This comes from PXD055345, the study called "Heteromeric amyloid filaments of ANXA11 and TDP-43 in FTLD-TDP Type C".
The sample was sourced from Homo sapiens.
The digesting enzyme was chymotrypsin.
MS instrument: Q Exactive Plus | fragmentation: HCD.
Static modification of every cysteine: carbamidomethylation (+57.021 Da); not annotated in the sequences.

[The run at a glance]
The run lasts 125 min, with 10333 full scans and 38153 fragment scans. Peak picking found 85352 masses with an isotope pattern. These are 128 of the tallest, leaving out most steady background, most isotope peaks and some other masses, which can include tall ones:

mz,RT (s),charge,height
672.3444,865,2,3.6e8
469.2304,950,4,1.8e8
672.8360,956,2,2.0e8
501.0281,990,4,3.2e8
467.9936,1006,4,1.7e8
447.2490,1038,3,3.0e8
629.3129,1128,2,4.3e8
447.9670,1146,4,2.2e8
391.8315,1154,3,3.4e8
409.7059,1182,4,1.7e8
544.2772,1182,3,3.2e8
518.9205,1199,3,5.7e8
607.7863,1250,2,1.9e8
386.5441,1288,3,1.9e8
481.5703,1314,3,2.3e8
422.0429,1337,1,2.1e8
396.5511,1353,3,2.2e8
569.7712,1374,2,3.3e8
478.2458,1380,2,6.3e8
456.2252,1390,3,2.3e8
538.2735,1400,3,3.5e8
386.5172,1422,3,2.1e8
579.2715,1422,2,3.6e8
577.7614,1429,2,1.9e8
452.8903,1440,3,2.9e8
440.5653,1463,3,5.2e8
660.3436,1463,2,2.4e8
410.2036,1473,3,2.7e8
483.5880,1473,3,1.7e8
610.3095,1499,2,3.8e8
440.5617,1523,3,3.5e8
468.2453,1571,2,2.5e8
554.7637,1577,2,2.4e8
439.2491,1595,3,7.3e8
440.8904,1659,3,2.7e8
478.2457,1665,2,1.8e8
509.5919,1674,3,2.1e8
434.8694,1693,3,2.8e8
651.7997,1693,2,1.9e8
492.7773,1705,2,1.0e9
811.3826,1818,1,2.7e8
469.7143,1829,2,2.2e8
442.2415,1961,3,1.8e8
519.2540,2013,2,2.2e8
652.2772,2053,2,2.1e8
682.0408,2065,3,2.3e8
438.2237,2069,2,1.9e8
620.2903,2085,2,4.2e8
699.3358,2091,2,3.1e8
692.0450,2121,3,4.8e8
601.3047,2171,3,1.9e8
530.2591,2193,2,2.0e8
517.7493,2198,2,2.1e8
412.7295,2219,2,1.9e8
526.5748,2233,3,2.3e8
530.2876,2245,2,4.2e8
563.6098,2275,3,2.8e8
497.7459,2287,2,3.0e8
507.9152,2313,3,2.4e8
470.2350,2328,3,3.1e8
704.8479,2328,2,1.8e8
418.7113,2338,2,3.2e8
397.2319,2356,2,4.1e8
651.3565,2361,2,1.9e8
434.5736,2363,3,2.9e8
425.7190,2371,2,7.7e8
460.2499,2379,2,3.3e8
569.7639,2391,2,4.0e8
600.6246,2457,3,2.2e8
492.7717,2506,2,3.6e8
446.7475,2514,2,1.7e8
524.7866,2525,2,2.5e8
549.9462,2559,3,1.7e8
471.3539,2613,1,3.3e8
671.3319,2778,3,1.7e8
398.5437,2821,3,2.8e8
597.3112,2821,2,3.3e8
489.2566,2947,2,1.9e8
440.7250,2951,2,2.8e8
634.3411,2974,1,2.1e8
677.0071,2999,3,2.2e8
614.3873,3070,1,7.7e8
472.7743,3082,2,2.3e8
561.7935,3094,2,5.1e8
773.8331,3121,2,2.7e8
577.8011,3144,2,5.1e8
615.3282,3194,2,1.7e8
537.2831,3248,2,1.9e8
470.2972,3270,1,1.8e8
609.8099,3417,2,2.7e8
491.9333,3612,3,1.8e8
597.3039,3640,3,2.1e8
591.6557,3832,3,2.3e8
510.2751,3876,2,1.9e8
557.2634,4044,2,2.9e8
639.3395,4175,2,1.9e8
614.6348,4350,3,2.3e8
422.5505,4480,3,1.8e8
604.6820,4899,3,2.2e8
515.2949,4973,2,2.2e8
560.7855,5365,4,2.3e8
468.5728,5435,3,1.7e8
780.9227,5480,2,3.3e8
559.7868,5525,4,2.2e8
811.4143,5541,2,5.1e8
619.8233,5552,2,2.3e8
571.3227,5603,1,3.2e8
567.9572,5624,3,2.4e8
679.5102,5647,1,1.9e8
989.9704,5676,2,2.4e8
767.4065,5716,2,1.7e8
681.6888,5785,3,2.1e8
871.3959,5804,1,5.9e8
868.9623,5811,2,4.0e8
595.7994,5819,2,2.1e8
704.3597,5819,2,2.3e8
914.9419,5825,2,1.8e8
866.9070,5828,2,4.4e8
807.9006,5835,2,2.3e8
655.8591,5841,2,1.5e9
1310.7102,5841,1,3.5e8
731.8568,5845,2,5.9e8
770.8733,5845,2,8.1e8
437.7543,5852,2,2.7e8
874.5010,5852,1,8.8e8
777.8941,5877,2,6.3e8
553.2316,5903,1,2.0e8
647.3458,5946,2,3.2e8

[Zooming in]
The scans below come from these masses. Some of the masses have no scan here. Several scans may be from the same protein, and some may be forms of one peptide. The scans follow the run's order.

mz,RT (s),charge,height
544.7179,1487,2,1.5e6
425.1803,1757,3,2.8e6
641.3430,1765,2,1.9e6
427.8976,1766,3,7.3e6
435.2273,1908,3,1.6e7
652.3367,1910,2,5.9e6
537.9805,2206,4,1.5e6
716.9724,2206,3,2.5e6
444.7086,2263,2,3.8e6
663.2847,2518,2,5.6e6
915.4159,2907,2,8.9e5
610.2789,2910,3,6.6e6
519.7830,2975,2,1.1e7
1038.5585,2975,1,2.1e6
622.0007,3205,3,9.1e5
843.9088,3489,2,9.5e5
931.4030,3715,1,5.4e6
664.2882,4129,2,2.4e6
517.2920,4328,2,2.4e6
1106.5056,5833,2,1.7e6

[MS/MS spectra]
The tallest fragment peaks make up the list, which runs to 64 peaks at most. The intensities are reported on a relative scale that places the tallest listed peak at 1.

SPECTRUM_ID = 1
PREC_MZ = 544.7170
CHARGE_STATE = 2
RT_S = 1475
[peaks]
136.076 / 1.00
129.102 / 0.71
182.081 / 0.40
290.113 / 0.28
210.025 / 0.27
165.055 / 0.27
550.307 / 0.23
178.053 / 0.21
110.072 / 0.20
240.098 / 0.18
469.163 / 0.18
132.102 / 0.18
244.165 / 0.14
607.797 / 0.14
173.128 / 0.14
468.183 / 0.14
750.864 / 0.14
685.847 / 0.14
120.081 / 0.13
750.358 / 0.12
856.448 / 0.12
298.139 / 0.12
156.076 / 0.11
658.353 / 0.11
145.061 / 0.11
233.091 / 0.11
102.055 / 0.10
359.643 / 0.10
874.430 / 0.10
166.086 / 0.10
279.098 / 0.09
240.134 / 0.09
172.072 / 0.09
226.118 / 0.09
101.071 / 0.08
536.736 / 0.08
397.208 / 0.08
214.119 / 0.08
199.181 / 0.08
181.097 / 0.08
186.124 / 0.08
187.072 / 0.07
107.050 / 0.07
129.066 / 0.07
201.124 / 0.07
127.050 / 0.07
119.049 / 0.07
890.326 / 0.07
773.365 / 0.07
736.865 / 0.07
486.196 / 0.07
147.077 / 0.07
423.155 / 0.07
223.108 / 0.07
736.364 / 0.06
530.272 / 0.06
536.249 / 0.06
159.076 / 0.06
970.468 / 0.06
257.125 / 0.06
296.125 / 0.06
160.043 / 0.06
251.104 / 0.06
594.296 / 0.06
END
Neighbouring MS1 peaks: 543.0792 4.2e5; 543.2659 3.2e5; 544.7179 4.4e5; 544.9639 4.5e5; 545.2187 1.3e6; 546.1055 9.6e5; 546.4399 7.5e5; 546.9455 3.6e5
Interpreted peaks: 182.08 y1+ +Y, 296.13 y2+ +N, 257.13 b2+ +QQ, 486.20 b5+ +GGD, 279.10 y2-NH3+, 423.16 y4-NH3+, 240.10 b2-NH3+, 468.18 b5-H2O+, 469.16 b5-NH3+, 890.33 b9-NH3+, 101.07 a1+, 136.08 imm(Y)
Match: QQGGDYSGNY - 90%
Source protein: Heterogeneous nuclear ribonucleoprotein R (HNRNPR, O43390)

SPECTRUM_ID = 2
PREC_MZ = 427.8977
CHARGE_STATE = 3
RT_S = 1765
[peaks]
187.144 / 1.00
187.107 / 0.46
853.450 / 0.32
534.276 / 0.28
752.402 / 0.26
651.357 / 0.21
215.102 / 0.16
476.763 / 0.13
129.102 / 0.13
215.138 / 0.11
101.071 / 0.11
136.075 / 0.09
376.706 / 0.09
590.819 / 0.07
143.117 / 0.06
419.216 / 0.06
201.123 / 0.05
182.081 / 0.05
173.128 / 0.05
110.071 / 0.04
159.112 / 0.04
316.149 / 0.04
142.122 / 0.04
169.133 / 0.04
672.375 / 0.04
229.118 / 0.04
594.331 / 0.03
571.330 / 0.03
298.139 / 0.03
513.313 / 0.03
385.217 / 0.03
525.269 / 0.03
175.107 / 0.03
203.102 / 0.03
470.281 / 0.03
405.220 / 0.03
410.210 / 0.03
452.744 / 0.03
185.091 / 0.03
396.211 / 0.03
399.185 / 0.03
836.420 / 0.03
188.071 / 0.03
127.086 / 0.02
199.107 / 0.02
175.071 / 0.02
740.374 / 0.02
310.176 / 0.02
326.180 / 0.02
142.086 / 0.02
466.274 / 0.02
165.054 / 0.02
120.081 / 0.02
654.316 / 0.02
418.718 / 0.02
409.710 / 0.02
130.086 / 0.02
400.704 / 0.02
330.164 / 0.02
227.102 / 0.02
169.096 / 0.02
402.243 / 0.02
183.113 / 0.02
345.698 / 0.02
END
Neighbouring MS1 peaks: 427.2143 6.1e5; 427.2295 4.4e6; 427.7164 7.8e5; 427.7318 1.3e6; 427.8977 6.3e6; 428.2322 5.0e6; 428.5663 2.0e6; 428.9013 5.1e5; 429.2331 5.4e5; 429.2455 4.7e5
Interpreted peaks: 182.08 y1+ +Y, 310.18 y2+ +K, 466.27 y3+ +R, 594.33 y4+ +Q, 651.36 y5+ +G, 326.18 y5++, 752.40 y6+ +T, 376.71 y6++, 853.45 y7+ +T, 476.76 y8++ +V, 534.28 y9++ +D, 590.82 y10++ +L, 215.14 b2+ +TL, 330.16 b3+ +D, 836.42 y7-NH3+, 418.72 y7-NH3++, 525.27 y9-H2O++, 187.14 a2+, 173.13 internal VT-CO, 175.11 internal TT-CO, 183.11 internal VT-H2O, 185.09 internal TT-H2O, 187.11 internal DV-CO, 201.12 internal VT, 203.10 internal TT, 215.10 internal DV, 229.12 internal LD, 298.14 internal DVT-H2O, 316.15 internal DVT, 470.28 internal GQRK, 101.07 imm(Q), 136.08 imm(Y)
Match: TLDVTTGQRKY - 99%
Source protein: Heterogeneous nuclear ribonucleoprotein R (HNRNPR, O43390) (or a close relative)

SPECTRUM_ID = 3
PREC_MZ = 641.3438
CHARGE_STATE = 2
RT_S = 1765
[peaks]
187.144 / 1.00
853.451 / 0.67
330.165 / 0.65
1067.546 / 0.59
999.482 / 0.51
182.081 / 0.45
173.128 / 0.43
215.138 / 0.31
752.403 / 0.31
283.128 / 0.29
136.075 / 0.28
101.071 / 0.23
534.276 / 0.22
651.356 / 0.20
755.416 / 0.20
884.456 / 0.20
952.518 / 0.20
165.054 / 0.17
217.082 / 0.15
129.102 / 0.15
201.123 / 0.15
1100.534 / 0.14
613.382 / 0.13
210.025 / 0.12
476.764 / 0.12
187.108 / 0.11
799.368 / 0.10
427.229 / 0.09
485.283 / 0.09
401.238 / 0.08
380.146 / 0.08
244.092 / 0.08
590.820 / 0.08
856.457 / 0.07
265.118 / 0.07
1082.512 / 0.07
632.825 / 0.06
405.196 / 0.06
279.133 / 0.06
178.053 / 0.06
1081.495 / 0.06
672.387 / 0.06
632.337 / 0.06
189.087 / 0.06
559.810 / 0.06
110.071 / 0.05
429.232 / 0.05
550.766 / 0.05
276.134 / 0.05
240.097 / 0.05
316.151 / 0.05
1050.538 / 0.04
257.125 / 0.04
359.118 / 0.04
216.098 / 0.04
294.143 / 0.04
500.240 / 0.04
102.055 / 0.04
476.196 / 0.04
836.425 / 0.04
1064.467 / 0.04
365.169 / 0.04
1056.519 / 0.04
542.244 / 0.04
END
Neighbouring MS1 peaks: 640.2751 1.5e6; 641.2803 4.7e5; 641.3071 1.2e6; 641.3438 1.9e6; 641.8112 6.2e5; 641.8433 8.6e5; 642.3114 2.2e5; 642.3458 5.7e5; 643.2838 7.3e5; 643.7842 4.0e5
Same neutral mass as scan 2, in a different charge state and at about the same time. The peaks in common include scan 2's b3+, y1+, y5+, y6+, y7+, y8++, y9++ and y10++.
Interpreted peaks: 182.08 y1+ +Y, 651.36 y5+, 752.40 y6+ +T, 853.45 y7+ +T, 427.23 y7++, 952.52 y8+ +V, 476.76 y8++, 1067.55 y9+ +D, 534.28 y9++, 590.82 y10++ +L, 215.14 b2+ +TL, 330.17 b3+ +D, 429.23 b4+ +V, 836.43 y7-NH3+, 187.14 a2+, 401.24 a4+, 632.34 parent-H2O++, 632.83 parent-NH3++, 173.13 internal VT-CO, 201.12 internal VT, 316.15 internal DVT, 101.07 imm(Q), 136.08 imm(Y)
Match: TLDVTTGQRKY - 99%
Source protein: Heterogeneous nuclear ribonucleoprotein R (HNRNPR, O43390) (or a close relative)

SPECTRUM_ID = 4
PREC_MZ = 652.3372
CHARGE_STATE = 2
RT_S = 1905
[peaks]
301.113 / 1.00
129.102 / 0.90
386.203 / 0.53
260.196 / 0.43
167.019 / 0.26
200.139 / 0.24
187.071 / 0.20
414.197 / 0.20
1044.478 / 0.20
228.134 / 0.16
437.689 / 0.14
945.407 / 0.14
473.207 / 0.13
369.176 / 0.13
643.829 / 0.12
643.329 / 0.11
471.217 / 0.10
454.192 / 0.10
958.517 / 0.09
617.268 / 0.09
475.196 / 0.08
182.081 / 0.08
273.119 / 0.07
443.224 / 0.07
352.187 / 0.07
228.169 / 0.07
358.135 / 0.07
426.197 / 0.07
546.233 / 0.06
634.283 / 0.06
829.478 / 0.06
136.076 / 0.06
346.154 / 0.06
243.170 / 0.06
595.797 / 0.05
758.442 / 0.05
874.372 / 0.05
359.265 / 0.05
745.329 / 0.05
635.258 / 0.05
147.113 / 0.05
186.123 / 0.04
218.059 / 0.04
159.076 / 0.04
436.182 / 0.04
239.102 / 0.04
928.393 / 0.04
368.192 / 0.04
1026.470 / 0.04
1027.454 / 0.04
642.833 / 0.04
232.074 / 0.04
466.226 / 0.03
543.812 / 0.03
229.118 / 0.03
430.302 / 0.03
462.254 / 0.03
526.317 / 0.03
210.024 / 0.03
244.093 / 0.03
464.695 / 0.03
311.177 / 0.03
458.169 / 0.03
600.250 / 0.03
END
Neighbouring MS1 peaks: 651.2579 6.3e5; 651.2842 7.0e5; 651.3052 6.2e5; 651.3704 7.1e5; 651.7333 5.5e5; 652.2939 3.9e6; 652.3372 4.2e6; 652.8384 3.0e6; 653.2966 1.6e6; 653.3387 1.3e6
Interpreted peaks: 260.20 y2+ +KL, 359.27 y3+ +V, 430.30 y4+ +A, 758.44 y7+ +AQE, 829.48 y8+ +A, 958.52 y9+ +E, 543.81 y10++ +K, 218.06 b2+ +CG, 346.15 b3+ +K, 475.20 b4+ +E, 546.23 b5+ +A, 617.27 b6+ +A, 745.33 b7+ +Q, 874.37 b8+ +E, 437.69 b8++, 945.41 b9+ +A, 473.21 b9++, 1044.48 b10+ +V, 243.17 y2-NH3+, 458.17 b4-NH3+, 464.70 b9-NH3++, 1026.47 b10-H2O+, 1027.45 b10-NH3+, 643.33 parent-H2O++, 643.83 parent-NH3++, 386.20 internal GKEA
Match: CGKEAAQEAVKL - 99%
Source protein: Heterogeneous nuclear ribonucleoprotein R (HNRNPR, O43390)

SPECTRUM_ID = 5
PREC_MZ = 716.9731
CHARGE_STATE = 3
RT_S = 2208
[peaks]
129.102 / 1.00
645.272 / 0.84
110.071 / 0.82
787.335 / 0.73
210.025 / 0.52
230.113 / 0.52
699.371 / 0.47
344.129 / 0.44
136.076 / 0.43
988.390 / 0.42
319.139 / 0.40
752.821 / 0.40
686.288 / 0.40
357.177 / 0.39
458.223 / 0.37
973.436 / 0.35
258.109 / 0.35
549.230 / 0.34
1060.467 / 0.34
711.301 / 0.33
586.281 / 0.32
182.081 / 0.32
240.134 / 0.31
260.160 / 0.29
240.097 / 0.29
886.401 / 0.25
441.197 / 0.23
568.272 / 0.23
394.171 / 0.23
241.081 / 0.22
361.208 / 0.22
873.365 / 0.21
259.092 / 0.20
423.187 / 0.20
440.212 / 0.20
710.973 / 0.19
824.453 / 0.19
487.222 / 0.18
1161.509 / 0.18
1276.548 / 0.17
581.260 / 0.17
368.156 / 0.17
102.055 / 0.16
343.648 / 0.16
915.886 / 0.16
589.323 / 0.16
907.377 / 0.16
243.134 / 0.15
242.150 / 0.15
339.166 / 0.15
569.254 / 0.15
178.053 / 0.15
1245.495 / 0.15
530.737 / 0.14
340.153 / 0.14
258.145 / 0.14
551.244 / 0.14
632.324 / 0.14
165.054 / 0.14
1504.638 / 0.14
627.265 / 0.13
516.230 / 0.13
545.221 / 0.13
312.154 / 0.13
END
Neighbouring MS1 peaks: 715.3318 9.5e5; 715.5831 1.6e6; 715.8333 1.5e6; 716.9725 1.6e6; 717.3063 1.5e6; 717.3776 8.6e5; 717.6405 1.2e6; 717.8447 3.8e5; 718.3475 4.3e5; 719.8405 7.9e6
Interpreted peaks: 182.08 y1+ +Y, 319.14 y2+ +H, 549.23 y4+ +TE, 686.29 y5+ +H, 343.65 y5++, 787.34 y6+ +T, 394.17 y6++, 886.40 y7+ +V, 973.44 y8+ +S, 487.22 y8++, 1060.47 y9+ +S, 530.74 y9++, 1161.51 y10+ +T, 581.26 y10++, 1276.55 y11+ +D, 1504.64 y13+ +PM, 752.82 y13++, 258.15 b2+ +KE, 516.23 b4+ +EE, 645.27 b5+ +E, 873.37 b7+ +PM, 988.39 b8+ +D, 545.22 b9++ +T, 915.89 b16++, 240.13 b2-H2O+, 627.27 b5-H2O+, 1245.50 b11-H2O+, 907.38 b16-NH3++, 710.97 parent-H2O+++, 711.30 parent-NH3+++, 241.08 internal EE-H2O, 259.09 internal EE, 344.13 internal PMD, 368.16 internal HTE, 102.06 imm(E), 110.07 imm(H), 136.08 imm(Y)
Match: KEEEEPMDTSSVTHTEHY - 99%
Source protein: Heterogeneous nuclear ribonucleoprotein R (HNRNPR, O43390)

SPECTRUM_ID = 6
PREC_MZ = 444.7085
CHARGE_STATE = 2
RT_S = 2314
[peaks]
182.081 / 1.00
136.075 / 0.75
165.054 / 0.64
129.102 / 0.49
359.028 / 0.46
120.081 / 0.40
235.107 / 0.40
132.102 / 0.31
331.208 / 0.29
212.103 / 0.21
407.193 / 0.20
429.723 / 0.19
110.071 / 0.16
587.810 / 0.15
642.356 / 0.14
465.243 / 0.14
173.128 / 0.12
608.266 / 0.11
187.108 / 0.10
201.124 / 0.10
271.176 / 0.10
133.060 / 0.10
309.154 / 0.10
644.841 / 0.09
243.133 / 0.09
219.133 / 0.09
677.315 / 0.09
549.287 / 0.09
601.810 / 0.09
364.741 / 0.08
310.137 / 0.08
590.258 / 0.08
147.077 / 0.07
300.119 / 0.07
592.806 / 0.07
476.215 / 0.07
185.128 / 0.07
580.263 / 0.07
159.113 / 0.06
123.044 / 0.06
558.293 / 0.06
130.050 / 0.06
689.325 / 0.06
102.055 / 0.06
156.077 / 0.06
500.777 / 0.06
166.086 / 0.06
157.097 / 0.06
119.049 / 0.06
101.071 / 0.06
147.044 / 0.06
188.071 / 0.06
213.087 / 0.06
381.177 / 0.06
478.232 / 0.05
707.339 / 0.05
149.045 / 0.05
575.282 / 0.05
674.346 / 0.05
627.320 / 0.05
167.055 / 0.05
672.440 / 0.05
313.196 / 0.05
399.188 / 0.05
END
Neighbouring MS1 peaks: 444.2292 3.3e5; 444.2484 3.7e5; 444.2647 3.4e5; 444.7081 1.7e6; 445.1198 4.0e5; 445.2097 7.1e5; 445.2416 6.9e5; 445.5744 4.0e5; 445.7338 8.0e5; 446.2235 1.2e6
Interpreted peaks: 182.08 y1+ +Y, 580.26 y5+, 677.32 y6+ +P, 212.10 b3+ +GGP, 309.15 b4+ +P, 608.27 b7+ +PDS, 707.34 b8+ +V, 590.26 b7-H2O+, 689.33 b8-H2O+, 300.12 internal PDS, 310.14 internal PPD, 399.19 internal PDSV, 407.19 internal PPPD, 136.08 imm(Y)
Match: GGPPPDSVY - 85%
Source protein: Heterogeneous nuclear ribonucleoprotein R (HNRNPR, O43390) (or a close relative)

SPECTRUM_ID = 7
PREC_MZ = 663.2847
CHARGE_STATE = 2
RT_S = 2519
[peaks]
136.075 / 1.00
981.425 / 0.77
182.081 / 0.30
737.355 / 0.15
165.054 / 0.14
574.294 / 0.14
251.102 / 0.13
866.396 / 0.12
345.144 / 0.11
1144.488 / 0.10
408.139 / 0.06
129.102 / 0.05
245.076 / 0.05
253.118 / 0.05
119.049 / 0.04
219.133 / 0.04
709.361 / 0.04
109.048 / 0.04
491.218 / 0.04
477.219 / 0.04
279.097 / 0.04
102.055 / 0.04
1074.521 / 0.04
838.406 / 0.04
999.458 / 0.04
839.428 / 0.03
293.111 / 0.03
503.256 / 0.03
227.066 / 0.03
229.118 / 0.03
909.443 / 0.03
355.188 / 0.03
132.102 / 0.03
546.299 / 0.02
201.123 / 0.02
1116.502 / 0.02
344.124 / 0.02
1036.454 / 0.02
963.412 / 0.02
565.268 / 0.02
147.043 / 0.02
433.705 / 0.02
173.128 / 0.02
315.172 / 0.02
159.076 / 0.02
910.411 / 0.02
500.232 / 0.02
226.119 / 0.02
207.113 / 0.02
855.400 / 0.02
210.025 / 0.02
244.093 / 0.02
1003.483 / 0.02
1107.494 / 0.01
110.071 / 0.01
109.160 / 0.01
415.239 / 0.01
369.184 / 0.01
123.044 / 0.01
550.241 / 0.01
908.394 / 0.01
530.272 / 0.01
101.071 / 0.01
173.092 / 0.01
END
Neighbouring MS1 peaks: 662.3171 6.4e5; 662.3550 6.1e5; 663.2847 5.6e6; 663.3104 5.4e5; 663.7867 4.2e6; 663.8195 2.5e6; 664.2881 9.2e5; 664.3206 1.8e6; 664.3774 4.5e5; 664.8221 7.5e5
Interpreted peaks: 182.08 y1+ +Y, 345.14 y2+ +Y, 159.08 b2+ +AS, 503.26 b5+ +RST, 574.29 b6+ +A, 737.36 b7+ +Y, 369.18 b7++, 866.40 b8+ +E, 433.71 b8++, 981.43 b9+ +D, 491.22 b9++, 1144.49 b10+ +Y, 963.41 b9-H2O+, 546.30 a6+, 709.36 a7+, 838.41 a8+, 173.09 internal TA, 227.07 internal ED-H2O, 245.08 internal ED, 251.10 internal DY-CO, 279.10 internal DY, 293.11 internal YE, 408.14 internal YED, 102.06 imm(E), 136.08 imm(Y)
Match: ASRSTAYEDYY - 99%
Source protein: Heterogeneous nuclear ribonucleoprotein R (HNRNPR, O43390)

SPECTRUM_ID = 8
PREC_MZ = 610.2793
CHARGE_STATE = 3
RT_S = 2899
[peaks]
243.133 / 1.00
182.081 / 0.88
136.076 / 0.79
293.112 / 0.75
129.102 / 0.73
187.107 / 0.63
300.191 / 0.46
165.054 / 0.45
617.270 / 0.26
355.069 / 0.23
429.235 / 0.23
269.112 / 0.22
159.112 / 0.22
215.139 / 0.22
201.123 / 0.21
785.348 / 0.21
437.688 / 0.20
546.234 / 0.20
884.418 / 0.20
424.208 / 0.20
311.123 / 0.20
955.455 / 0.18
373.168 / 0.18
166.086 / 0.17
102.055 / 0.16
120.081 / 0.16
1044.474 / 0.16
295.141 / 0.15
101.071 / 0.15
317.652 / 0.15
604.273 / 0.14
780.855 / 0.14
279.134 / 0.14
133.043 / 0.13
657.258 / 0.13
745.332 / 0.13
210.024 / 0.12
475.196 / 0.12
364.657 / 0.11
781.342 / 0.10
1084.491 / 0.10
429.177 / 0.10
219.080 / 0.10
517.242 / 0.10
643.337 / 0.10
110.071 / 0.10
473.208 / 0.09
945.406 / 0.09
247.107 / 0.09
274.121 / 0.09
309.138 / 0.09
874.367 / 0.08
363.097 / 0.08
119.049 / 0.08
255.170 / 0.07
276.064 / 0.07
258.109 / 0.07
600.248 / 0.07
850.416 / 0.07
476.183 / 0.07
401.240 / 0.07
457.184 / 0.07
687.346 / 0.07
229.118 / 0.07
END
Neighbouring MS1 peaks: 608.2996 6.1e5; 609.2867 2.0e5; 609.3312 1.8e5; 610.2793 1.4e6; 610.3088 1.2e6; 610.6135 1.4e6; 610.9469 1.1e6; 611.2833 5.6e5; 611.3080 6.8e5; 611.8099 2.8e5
Compared with scan 4, the neutral mass is about 525.16 Da heavier. The peaks in common include that scan's b5+, b6+, b7+, b8+, b8++, b9+, b9++ and b10+. Shifted by that mass: scan 4's y2+ to 785.35 (y6+ here), y3+ to 884.42 (y7+ here), y4+ to 955.46 (y8+ here).
Interpreted peaks: 182.08 y1+ +Y, 269.11 y2+ +S, 657.26 y5+ +LCD, 785.35 y6+ +K, 884.42 y7+ +V, 955.46 y8+ +A, 1084.49 y9+ +E, 475.20 b4+, 546.23 b5+ +A, 617.27 b6+ +A, 309.14 b6++, 745.33 b7+ +Q, 373.17 b7++, 874.37 b8+ +E, 437.69 b8++, 945.41 b9+ +A, 473.21 b9++, 1044.47 b10+ +V, 643.34 b12++ +KL, 780.86 b14++ +CD, 457.18 b4-H2O+, 600.25 b6-NH3+, 364.66 b7-NH3++, 429.18 b8-NH3++, 133.04 a1+, 604.27 parent-H2O+++, 363.10 internal CDS, 476.18 internal LCDS, 517.24 internal KLCD, 101.07 imm(Q), 102.06 imm(E), 136.08 imm(Y)
Match: CGKEAAQEAVKLCDSY - 99%
Source protein: Heterogeneous nuclear ribonucleoprotein R (HNRNPR, O43390)

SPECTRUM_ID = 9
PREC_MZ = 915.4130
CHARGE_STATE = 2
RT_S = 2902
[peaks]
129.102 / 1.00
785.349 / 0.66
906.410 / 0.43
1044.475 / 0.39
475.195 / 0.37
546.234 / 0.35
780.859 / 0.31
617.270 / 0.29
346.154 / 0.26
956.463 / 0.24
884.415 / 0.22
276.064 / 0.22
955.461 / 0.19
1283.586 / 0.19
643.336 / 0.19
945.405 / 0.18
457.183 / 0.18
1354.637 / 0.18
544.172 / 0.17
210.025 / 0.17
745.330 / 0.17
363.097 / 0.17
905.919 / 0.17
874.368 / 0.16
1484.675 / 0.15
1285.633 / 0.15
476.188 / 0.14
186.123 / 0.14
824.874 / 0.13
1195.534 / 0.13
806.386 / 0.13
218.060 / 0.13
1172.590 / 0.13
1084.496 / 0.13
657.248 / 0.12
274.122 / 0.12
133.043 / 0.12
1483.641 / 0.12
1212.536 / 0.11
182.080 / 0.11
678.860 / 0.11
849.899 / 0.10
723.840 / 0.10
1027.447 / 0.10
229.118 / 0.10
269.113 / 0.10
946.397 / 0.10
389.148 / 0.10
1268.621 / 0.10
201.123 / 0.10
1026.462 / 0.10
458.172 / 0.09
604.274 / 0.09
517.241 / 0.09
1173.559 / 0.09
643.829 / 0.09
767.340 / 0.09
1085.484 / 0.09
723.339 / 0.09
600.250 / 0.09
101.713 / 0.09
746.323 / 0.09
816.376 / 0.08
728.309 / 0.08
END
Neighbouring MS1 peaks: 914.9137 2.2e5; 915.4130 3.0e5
Interpreted peaks: 182.08 y1+ +Y, 269.11 y2+ +S, 544.17 y4+ +CD, 657.25 y5+ +L, 785.35 y6+ +K, 884.42 y7+ +V, 955.46 y8+ +A, 1084.50 y9+ +E, 1212.54 y10+ +Q, 1283.59 y11+ +A, 1354.64 y12+ +A, 806.39 y14++ +KE, 218.06 b2+ +CG, 346.15 b3+ +K, 475.20 b4+ +E, 546.23 b5+ +A, 617.27 b6+ +A, 745.33 b7+ +Q, 874.37 b8+ +E, 945.41 b9+ +A, 1044.48 b10+ +V, 1172.59 b11+ +K, 1285.63 b12+ +L, 643.34 b12++, 723.34 b13++ +C, 780.86 b14++ +D, 767.34 y6-H2O+, 1195.53 y10-NH3+, 457.18 b4-H2O+, 458.17 b4-NH3+, 600.25 b6-NH3+, 728.31 b7-NH3+, 1026.46 b10-H2O+, 1027.45 b10-NH3+, 1268.62 b12-NH3+, 133.04 a1+, 905.92 parent-H2O++, 906.41 parent-NH3++, 186.12 internal GK, 274.12 internal LC, 276.06 internal CD, 363.10 internal CDS, 389.15 internal LCD, 517.24 internal KLCD, 723.84 b13++ iso1, 956.46 y8+ iso1
Match: CGKEAAQEAVKLCDSY with an M+1 precursor - 99%
Source protein: Heterogeneous nuclear ribonucleoprotein R (HNRNPR, O43390)

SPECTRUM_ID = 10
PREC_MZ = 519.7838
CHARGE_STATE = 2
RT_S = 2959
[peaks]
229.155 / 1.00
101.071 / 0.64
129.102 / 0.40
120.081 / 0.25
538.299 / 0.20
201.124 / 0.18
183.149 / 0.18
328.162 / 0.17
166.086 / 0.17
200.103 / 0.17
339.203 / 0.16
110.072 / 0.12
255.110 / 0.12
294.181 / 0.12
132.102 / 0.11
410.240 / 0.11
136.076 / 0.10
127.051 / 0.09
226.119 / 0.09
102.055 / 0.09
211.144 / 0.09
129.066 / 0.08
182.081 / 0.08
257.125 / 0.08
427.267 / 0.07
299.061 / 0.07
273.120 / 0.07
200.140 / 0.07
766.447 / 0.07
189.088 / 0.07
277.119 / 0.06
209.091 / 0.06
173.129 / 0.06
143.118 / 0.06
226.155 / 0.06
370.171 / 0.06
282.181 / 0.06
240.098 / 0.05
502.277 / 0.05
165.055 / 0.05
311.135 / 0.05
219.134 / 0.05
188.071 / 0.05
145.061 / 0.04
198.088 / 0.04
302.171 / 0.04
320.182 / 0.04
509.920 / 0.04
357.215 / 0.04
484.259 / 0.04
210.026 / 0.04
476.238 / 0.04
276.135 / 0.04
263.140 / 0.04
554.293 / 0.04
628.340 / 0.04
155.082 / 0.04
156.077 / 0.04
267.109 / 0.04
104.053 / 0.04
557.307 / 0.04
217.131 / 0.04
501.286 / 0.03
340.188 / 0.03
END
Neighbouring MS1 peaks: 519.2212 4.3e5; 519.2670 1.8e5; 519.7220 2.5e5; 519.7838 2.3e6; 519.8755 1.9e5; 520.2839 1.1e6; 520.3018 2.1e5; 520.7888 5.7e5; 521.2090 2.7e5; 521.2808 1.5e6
Interpreted peaks: 132.10 y1+ +L, 229.16 y2+ +P, 357.22 y3+ +Q, 766.45 y7+, 145.06 b2+ +GS, 273.12 b3+ +Q, 370.17 b4+ +P, 554.29 b6+ +IA, 211.14 y2-H2O+, 339.20 y3-H2O+, 340.19 y3-NH3+, 127.05 b2-H2O+, 255.11 b3-H2O+, 282.18 internal PIA, 328.16 internal AQQ, 410.24 internal QPIA, 538.30 internal PIAQQ, 101.07 imm(Q)
Match: GSQPIAQQPL - 99%
Source protein: Heterogeneous nuclear ribonucleoprotein R (HNRNPR, O43390) (or a close relative)

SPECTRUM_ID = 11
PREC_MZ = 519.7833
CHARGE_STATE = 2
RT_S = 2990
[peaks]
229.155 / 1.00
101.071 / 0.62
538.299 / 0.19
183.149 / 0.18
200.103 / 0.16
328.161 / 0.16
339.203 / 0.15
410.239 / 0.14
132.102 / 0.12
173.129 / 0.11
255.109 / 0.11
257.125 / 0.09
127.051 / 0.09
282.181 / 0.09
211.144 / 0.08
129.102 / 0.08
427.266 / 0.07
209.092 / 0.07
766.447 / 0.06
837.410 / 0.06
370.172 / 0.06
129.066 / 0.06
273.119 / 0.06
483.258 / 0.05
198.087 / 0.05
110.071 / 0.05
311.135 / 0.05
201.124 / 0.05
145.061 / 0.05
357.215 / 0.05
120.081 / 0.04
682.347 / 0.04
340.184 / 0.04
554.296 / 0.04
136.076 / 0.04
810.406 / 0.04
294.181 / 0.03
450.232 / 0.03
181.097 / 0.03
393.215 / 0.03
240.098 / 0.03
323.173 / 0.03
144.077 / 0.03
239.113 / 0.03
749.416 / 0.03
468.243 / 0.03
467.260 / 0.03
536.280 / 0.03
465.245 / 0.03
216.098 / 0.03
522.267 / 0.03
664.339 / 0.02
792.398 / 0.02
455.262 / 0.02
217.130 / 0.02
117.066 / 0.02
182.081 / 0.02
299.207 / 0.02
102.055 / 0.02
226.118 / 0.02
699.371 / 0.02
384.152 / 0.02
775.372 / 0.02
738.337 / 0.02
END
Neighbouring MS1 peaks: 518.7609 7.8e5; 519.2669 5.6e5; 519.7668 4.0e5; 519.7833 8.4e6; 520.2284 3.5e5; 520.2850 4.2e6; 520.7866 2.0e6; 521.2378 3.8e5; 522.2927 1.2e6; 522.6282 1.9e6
The same precursor as scan 10. Shared peaks include scan 10's b2+, b3+, b4+, b6+, y1+, y2+, y3+ and y7+.
Interpreted peaks: 132.10 y1+ +L, 229.16 y2+ +P, 357.22 y3+ +Q, 766.45 y7+, 145.06 b2+ +GS, 273.12 b3+ +Q, 370.17 b4+ +P, 483.26 b5+ +I, 554.30 b6+ +A, 682.35 b7+ +Q, 810.41 b8+ +Q, 211.14 y2-H2O+, 339.20 y3-H2O+, 340.18 y3-NH3+, 467.26 y4-H2O+, 468.24 y4-NH3+, 749.42 y7-NH3+, 127.05 b2-H2O+, 255.11 b3-H2O+, 465.25 b5-H2O+, 536.28 b6-H2O+, 664.34 b7-H2O+, 792.40 b8-H2O+, 117.07 a2+, 455.26 a5+, 282.18 internal PIA, 328.16 internal AQQ, 410.24 internal QPIA, 538.30 internal PIAQQ, 101.07 imm(Q)
Match: GSQPIAQQPL - 99%
Source protein: Heterogeneous nuclear ribonucleoprotein R (HNRNPR, O43390) (or a close relative)

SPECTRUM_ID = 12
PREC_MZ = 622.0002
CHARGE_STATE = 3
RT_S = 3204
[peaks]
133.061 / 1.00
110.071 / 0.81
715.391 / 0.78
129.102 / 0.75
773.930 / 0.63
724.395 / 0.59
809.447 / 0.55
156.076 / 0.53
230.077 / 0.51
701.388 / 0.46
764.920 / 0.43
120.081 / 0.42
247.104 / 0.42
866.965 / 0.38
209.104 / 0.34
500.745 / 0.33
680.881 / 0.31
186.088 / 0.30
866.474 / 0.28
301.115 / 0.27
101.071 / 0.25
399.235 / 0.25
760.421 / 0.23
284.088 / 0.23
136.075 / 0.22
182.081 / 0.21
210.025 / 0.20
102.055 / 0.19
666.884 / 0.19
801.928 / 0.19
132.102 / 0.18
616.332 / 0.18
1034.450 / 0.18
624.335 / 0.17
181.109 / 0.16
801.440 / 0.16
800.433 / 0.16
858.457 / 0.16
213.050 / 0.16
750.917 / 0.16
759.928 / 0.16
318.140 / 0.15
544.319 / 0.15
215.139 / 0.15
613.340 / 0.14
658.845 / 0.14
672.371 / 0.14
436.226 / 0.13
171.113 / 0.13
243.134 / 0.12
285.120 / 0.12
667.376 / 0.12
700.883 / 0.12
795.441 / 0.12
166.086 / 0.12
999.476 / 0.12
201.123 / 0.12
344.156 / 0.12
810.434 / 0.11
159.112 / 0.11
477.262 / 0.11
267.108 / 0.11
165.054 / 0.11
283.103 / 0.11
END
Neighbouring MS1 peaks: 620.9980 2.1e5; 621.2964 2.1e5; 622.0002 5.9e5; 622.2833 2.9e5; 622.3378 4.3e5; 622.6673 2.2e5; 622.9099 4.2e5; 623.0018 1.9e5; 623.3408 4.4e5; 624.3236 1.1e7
Interpreted peaks: 133.06 y1+ +N, 247.10 y2+ +N, 318.14 y3+ +A, 243.13 b2+ +EI, 399.24 b3+ +R, 544.32 b10++, 624.34 b11++ +C, 680.88 b12++ +I, 724.40 b13++ +S, 773.93 b14++ +V, 809.45 b15++ +A, 866.47 b16++ +N, 230.08 y2-NH3+, 301.12 y3-NH3+, 801.44 b7-NH3+, 672.37 b12-NH3++, 715.39 b13-H2O++, 764.92 b14-H2O++, 102.06 a1+, 215.14 a2+, 171.11 internal LG, 186.09 internal AN, 201.12 internal IS, 110.07 imm(H)
Match: EIRPGKHLGVCISVANN - 99%
Source protein: Heterogeneous nuclear ribonucleoprotein R (HNRNPR, O43390)

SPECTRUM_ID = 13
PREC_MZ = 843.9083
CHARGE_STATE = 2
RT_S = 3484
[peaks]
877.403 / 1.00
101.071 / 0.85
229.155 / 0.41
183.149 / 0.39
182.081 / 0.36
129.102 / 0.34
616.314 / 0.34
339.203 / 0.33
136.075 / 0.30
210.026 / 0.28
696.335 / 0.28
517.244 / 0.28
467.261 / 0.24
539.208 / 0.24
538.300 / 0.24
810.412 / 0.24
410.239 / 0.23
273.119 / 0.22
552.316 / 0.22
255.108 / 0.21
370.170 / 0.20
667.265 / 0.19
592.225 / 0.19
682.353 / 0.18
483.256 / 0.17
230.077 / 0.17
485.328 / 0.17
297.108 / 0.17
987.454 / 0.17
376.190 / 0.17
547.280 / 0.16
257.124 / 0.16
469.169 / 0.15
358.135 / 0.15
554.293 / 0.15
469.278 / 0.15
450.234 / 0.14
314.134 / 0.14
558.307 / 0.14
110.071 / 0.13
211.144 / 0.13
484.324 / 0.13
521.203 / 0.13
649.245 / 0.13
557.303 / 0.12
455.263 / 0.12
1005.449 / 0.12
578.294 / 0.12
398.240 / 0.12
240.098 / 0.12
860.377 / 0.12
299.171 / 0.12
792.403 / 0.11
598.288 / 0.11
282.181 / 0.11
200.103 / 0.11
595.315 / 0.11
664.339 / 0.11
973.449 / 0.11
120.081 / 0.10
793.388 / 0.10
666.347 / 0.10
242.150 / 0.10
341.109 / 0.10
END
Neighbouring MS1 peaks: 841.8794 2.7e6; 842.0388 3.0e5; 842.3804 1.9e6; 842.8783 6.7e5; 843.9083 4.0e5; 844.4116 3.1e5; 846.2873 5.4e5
Compared with scan 10, the neutral mass is about 648.25 Da heavier. The peaks in common include that scan's b3+, b4+ and b6+. Shifted by that mass: that scan's y2+ to 877.40 (y8+ here).
Interpreted peaks: 182.08 y1+ +Y, 297.11 y2+ +D, 539.21 y5+ +QGG, 667.27 y6+ +Q, 877.40 y8+ +PL, 273.12 b3+ +GSQ, 370.17 b4+ +P, 483.26 b5+ +I, 554.29 b6+ +A, 682.35 b7+ +Q, 810.41 b8+ +Q, 521.20 y5-H2O+, 860.38 y8-NH3+, 987.45 y9-H2O+, 255.11 b3-H2O+, 664.34 b7-H2O+, 792.40 b8-H2O+, 793.39 b8-NH3+, 455.26 a5+, 230.08 internal GGD, 282.18 internal PIA, 339.20 internal QPI, 358.14 internal QGGD, 410.24 internal QPIA, 467.26 internal QQPL, 538.30 internal PIAQQ, 101.07 imm(Q), 136.08 imm(Y)
Match: GSQPIAQQPLQQGGDY - 99%
Source protein: Heterogeneous nuclear ribonucleoprotein R (HNRNPR, O43390)

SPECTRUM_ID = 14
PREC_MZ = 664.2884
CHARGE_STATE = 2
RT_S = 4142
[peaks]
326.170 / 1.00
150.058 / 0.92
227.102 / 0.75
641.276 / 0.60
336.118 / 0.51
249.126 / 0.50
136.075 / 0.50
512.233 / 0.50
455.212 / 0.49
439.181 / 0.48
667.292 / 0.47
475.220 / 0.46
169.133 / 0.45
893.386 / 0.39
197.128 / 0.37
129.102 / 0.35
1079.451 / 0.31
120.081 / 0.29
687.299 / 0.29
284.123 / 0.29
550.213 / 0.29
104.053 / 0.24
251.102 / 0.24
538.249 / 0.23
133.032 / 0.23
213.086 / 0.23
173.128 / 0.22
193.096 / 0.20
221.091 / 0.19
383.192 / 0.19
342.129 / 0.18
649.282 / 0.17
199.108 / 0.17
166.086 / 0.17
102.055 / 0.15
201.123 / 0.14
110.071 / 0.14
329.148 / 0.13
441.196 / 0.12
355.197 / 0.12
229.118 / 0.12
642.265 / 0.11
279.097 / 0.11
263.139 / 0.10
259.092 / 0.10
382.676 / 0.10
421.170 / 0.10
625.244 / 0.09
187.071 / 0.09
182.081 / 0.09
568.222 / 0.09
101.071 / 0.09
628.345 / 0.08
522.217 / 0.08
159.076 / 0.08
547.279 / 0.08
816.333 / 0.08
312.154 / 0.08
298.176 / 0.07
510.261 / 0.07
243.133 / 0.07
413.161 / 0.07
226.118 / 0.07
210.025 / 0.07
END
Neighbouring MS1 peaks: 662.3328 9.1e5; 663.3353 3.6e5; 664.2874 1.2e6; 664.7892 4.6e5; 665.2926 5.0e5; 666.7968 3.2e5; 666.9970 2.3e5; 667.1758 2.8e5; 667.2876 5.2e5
Interpreted peaks: 150.06 y1+ +M, 249.13 y2+ +V, 475.22 y4+ +PE, 687.30 y6+ +PD, 187.07 b2+ +AD, 284.12 b3+ +P, 383.19 b4+ +V, 512.23 b5+ +E, 641.28 b6+ +E, 1079.45 b10+, 159.08 a2+, 355.20 a4+, 312.15 internal DPV, 326.17 internal PVE, 342.13 internal EPD, 439.18 internal EPDP, 441.20 internal DPVE, 455.21 internal PVEE, 538.25 internal PDPEV, 667.29 internal PVEEPD, 102.06 imm(E), 104.05 imm(M)
Match: ADPVEEPDPEVM - 95%
Source protein: Heterogeneous nuclear ribonucleoprotein R (HNRNPR, O43390)

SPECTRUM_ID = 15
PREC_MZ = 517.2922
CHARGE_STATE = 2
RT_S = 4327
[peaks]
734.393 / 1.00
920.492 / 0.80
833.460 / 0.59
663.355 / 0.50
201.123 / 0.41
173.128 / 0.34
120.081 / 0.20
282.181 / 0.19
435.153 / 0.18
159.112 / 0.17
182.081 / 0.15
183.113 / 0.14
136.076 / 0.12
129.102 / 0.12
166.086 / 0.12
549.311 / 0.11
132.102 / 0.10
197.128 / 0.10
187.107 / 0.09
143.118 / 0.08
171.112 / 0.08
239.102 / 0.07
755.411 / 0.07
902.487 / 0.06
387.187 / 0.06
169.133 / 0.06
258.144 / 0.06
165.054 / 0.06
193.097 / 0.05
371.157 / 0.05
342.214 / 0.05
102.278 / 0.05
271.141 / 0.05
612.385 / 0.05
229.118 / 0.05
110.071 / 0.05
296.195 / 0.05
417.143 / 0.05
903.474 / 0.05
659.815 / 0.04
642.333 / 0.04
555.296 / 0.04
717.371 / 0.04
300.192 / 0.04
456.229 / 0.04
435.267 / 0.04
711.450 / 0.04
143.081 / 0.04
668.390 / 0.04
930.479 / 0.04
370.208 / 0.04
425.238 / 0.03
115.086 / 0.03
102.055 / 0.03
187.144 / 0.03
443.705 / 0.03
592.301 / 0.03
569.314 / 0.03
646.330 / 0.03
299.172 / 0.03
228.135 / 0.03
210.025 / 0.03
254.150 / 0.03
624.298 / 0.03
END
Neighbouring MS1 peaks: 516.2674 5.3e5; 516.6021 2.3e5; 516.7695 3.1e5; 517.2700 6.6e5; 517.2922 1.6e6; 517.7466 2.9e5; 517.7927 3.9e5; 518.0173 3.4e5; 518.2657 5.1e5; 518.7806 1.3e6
Interpreted peaks: 166.09 y1+ +F, 435.27 y3+ +RL, 549.31 y4+ +N, 663.36 y5+ +N, 734.39 y6+ +A, 833.46 y7+ +V, 920.49 y8+ +S, 201.12 b2+ +IS, 300.19 b3+ +V, 755.41 b7+, 646.33 y5-NH3+, 717.37 y6-NH3+, 902.49 y8-H2O+, 903.47 y8-NH3+, 183.11 b2-H2O+, 282.18 b3-H2O+, 173.13 a2+, 143.12 internal VA-CO, 159.11 internal SV-CO, 171.11 internal VA, 187.11 internal SV, 258.14 internal SVA, 456.23 internal ANNR, 120.08 imm(F)
Match: ISVANNRLF - 99%
Source protein: Heterogeneous nuclear ribonucleoprotein R (HNRNPR, O43390) (or a close relative)

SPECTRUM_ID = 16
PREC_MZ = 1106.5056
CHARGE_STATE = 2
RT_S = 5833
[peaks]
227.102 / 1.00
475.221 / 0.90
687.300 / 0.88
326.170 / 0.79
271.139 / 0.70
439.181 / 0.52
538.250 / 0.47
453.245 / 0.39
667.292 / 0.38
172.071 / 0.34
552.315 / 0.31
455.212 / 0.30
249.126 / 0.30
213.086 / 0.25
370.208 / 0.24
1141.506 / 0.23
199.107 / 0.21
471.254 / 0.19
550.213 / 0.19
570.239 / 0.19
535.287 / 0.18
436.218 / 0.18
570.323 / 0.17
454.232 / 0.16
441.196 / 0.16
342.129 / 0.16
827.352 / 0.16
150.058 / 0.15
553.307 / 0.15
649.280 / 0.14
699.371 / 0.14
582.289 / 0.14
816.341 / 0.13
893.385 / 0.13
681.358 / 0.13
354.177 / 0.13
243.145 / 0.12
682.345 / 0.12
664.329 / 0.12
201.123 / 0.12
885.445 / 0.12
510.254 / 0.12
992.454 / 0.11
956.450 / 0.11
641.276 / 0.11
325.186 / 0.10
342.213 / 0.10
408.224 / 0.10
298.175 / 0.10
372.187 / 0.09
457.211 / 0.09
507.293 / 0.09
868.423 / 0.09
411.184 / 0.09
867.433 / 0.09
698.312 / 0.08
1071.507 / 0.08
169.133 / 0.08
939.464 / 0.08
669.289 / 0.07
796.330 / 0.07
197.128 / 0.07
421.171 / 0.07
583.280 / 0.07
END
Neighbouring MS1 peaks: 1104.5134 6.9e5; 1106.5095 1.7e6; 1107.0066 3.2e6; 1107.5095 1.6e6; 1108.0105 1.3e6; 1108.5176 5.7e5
Against scan 14, this peptide measures about 884.43 Da heavier. Shared peaks include scan 14's y1+, y2+, y4+ and y6+. Moved by the same mass: that scan's b2+ to 1071.51 (b10+ here).
Interpreted peaks: 150.06 y1+ +M, 249.13 y2+ +V, 475.22 y4+ +PE, 687.30 y6+ +PD, 816.34 y7+ +E, 1141.51 y10+ +PVE, 172.07 b2+ +GN, 271.14 b3+ +V, 370.21 b4+ +V, 471.25 b5+ +T, 570.32 b6+ +V, 699.37 b7+ +E, 885.45 b8+ +W, 1071.51 b10+ +AD, 457.21 y4-H2O+, 669.29 y6-H2O+, 453.25 b5-H2O+, 454.23 b5-NH3+, 552.32 b6-H2O+, 681.36 b7-H2O+, 682.35 b7-NH3+, 867.43 b8-H2O+, 868.42 b8-NH3+, 243.15 a3+, 342.21 a4+, 169.13 internal PV-CO, 197.13 internal PV, 199.11 internal EP-CO, 201.12 internal VT, 213.09 internal DP, 227.10 internal EP, 326.17 internal PVE, 342.13 internal EPD, 439.18 internal EPDP, 441.20 internal DPVE, 455.21 internal PVEE, 538.25 internal PDPEV, 667.29 internal PVEEPD
Match: GNVVTVEWADPVEEPDPEVM - 99%
Source protein: Heterogeneous nuclear ribonucleoprotein R (HNRNPR, O43390)

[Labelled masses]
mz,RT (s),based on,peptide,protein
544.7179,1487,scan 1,QQGGDYSGNY,HNRNPR
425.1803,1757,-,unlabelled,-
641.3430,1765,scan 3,TLDVTTGQRKY,HNRNPR (or a close relative)
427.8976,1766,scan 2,TLDVTTGQRKY,HNRNPR (or a close relative)
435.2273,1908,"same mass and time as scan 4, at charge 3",CGKEAAQEAVKL,HNRNPR
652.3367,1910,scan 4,CGKEAAQEAVKL,HNRNPR
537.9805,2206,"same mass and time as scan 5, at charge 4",KEEEEPMDTSSVTHTEHY,HNRNPR
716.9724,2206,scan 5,KEEEEPMDTSSVTHTEHY,HNRNPR
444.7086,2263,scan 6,GGPPPDSVY,HNRNPR (or a close relative)
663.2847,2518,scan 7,ASRSTAYEDYY,HNRNPR
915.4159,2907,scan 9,CGKEAAQEAVKLCDSY with an M+1 precursor,HNRNPR
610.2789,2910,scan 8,CGKEAAQEAVKLCDSY,HNRNPR
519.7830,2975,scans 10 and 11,GSQPIAQQPL,HNRNPR (or a close relative)
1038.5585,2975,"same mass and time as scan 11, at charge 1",GSQPIAQQPL,HNRNPR (or a close relative)
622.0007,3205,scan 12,EIRPGKHLGVCISVANN,HNRNPR
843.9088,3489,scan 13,GSQPIAQQPLQQGGDY,HNRNPR
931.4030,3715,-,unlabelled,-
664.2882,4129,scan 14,ADPVEEPDPEVM,HNRNPR
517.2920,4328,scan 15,ISVANNRLF,HNRNPR (or a close relative)
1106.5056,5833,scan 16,GNVVTVEWADPVEEPDPEVM,HNRNPR

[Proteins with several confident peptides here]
- Scans 1, 2, 3, 4, 5, 6, 7, 8, 9, 10, 11, 12, 13, 14, 15 and 16: 13 peptides of Heterogeneous nuclear ribonucleoprotein R (HNRNPR, O43390). These scans cover residues 13-30, 137-156, 214-249, 318-337, 425-435 and 595-614 of its 633 residues. 4 of the peptides could also come from a close relative.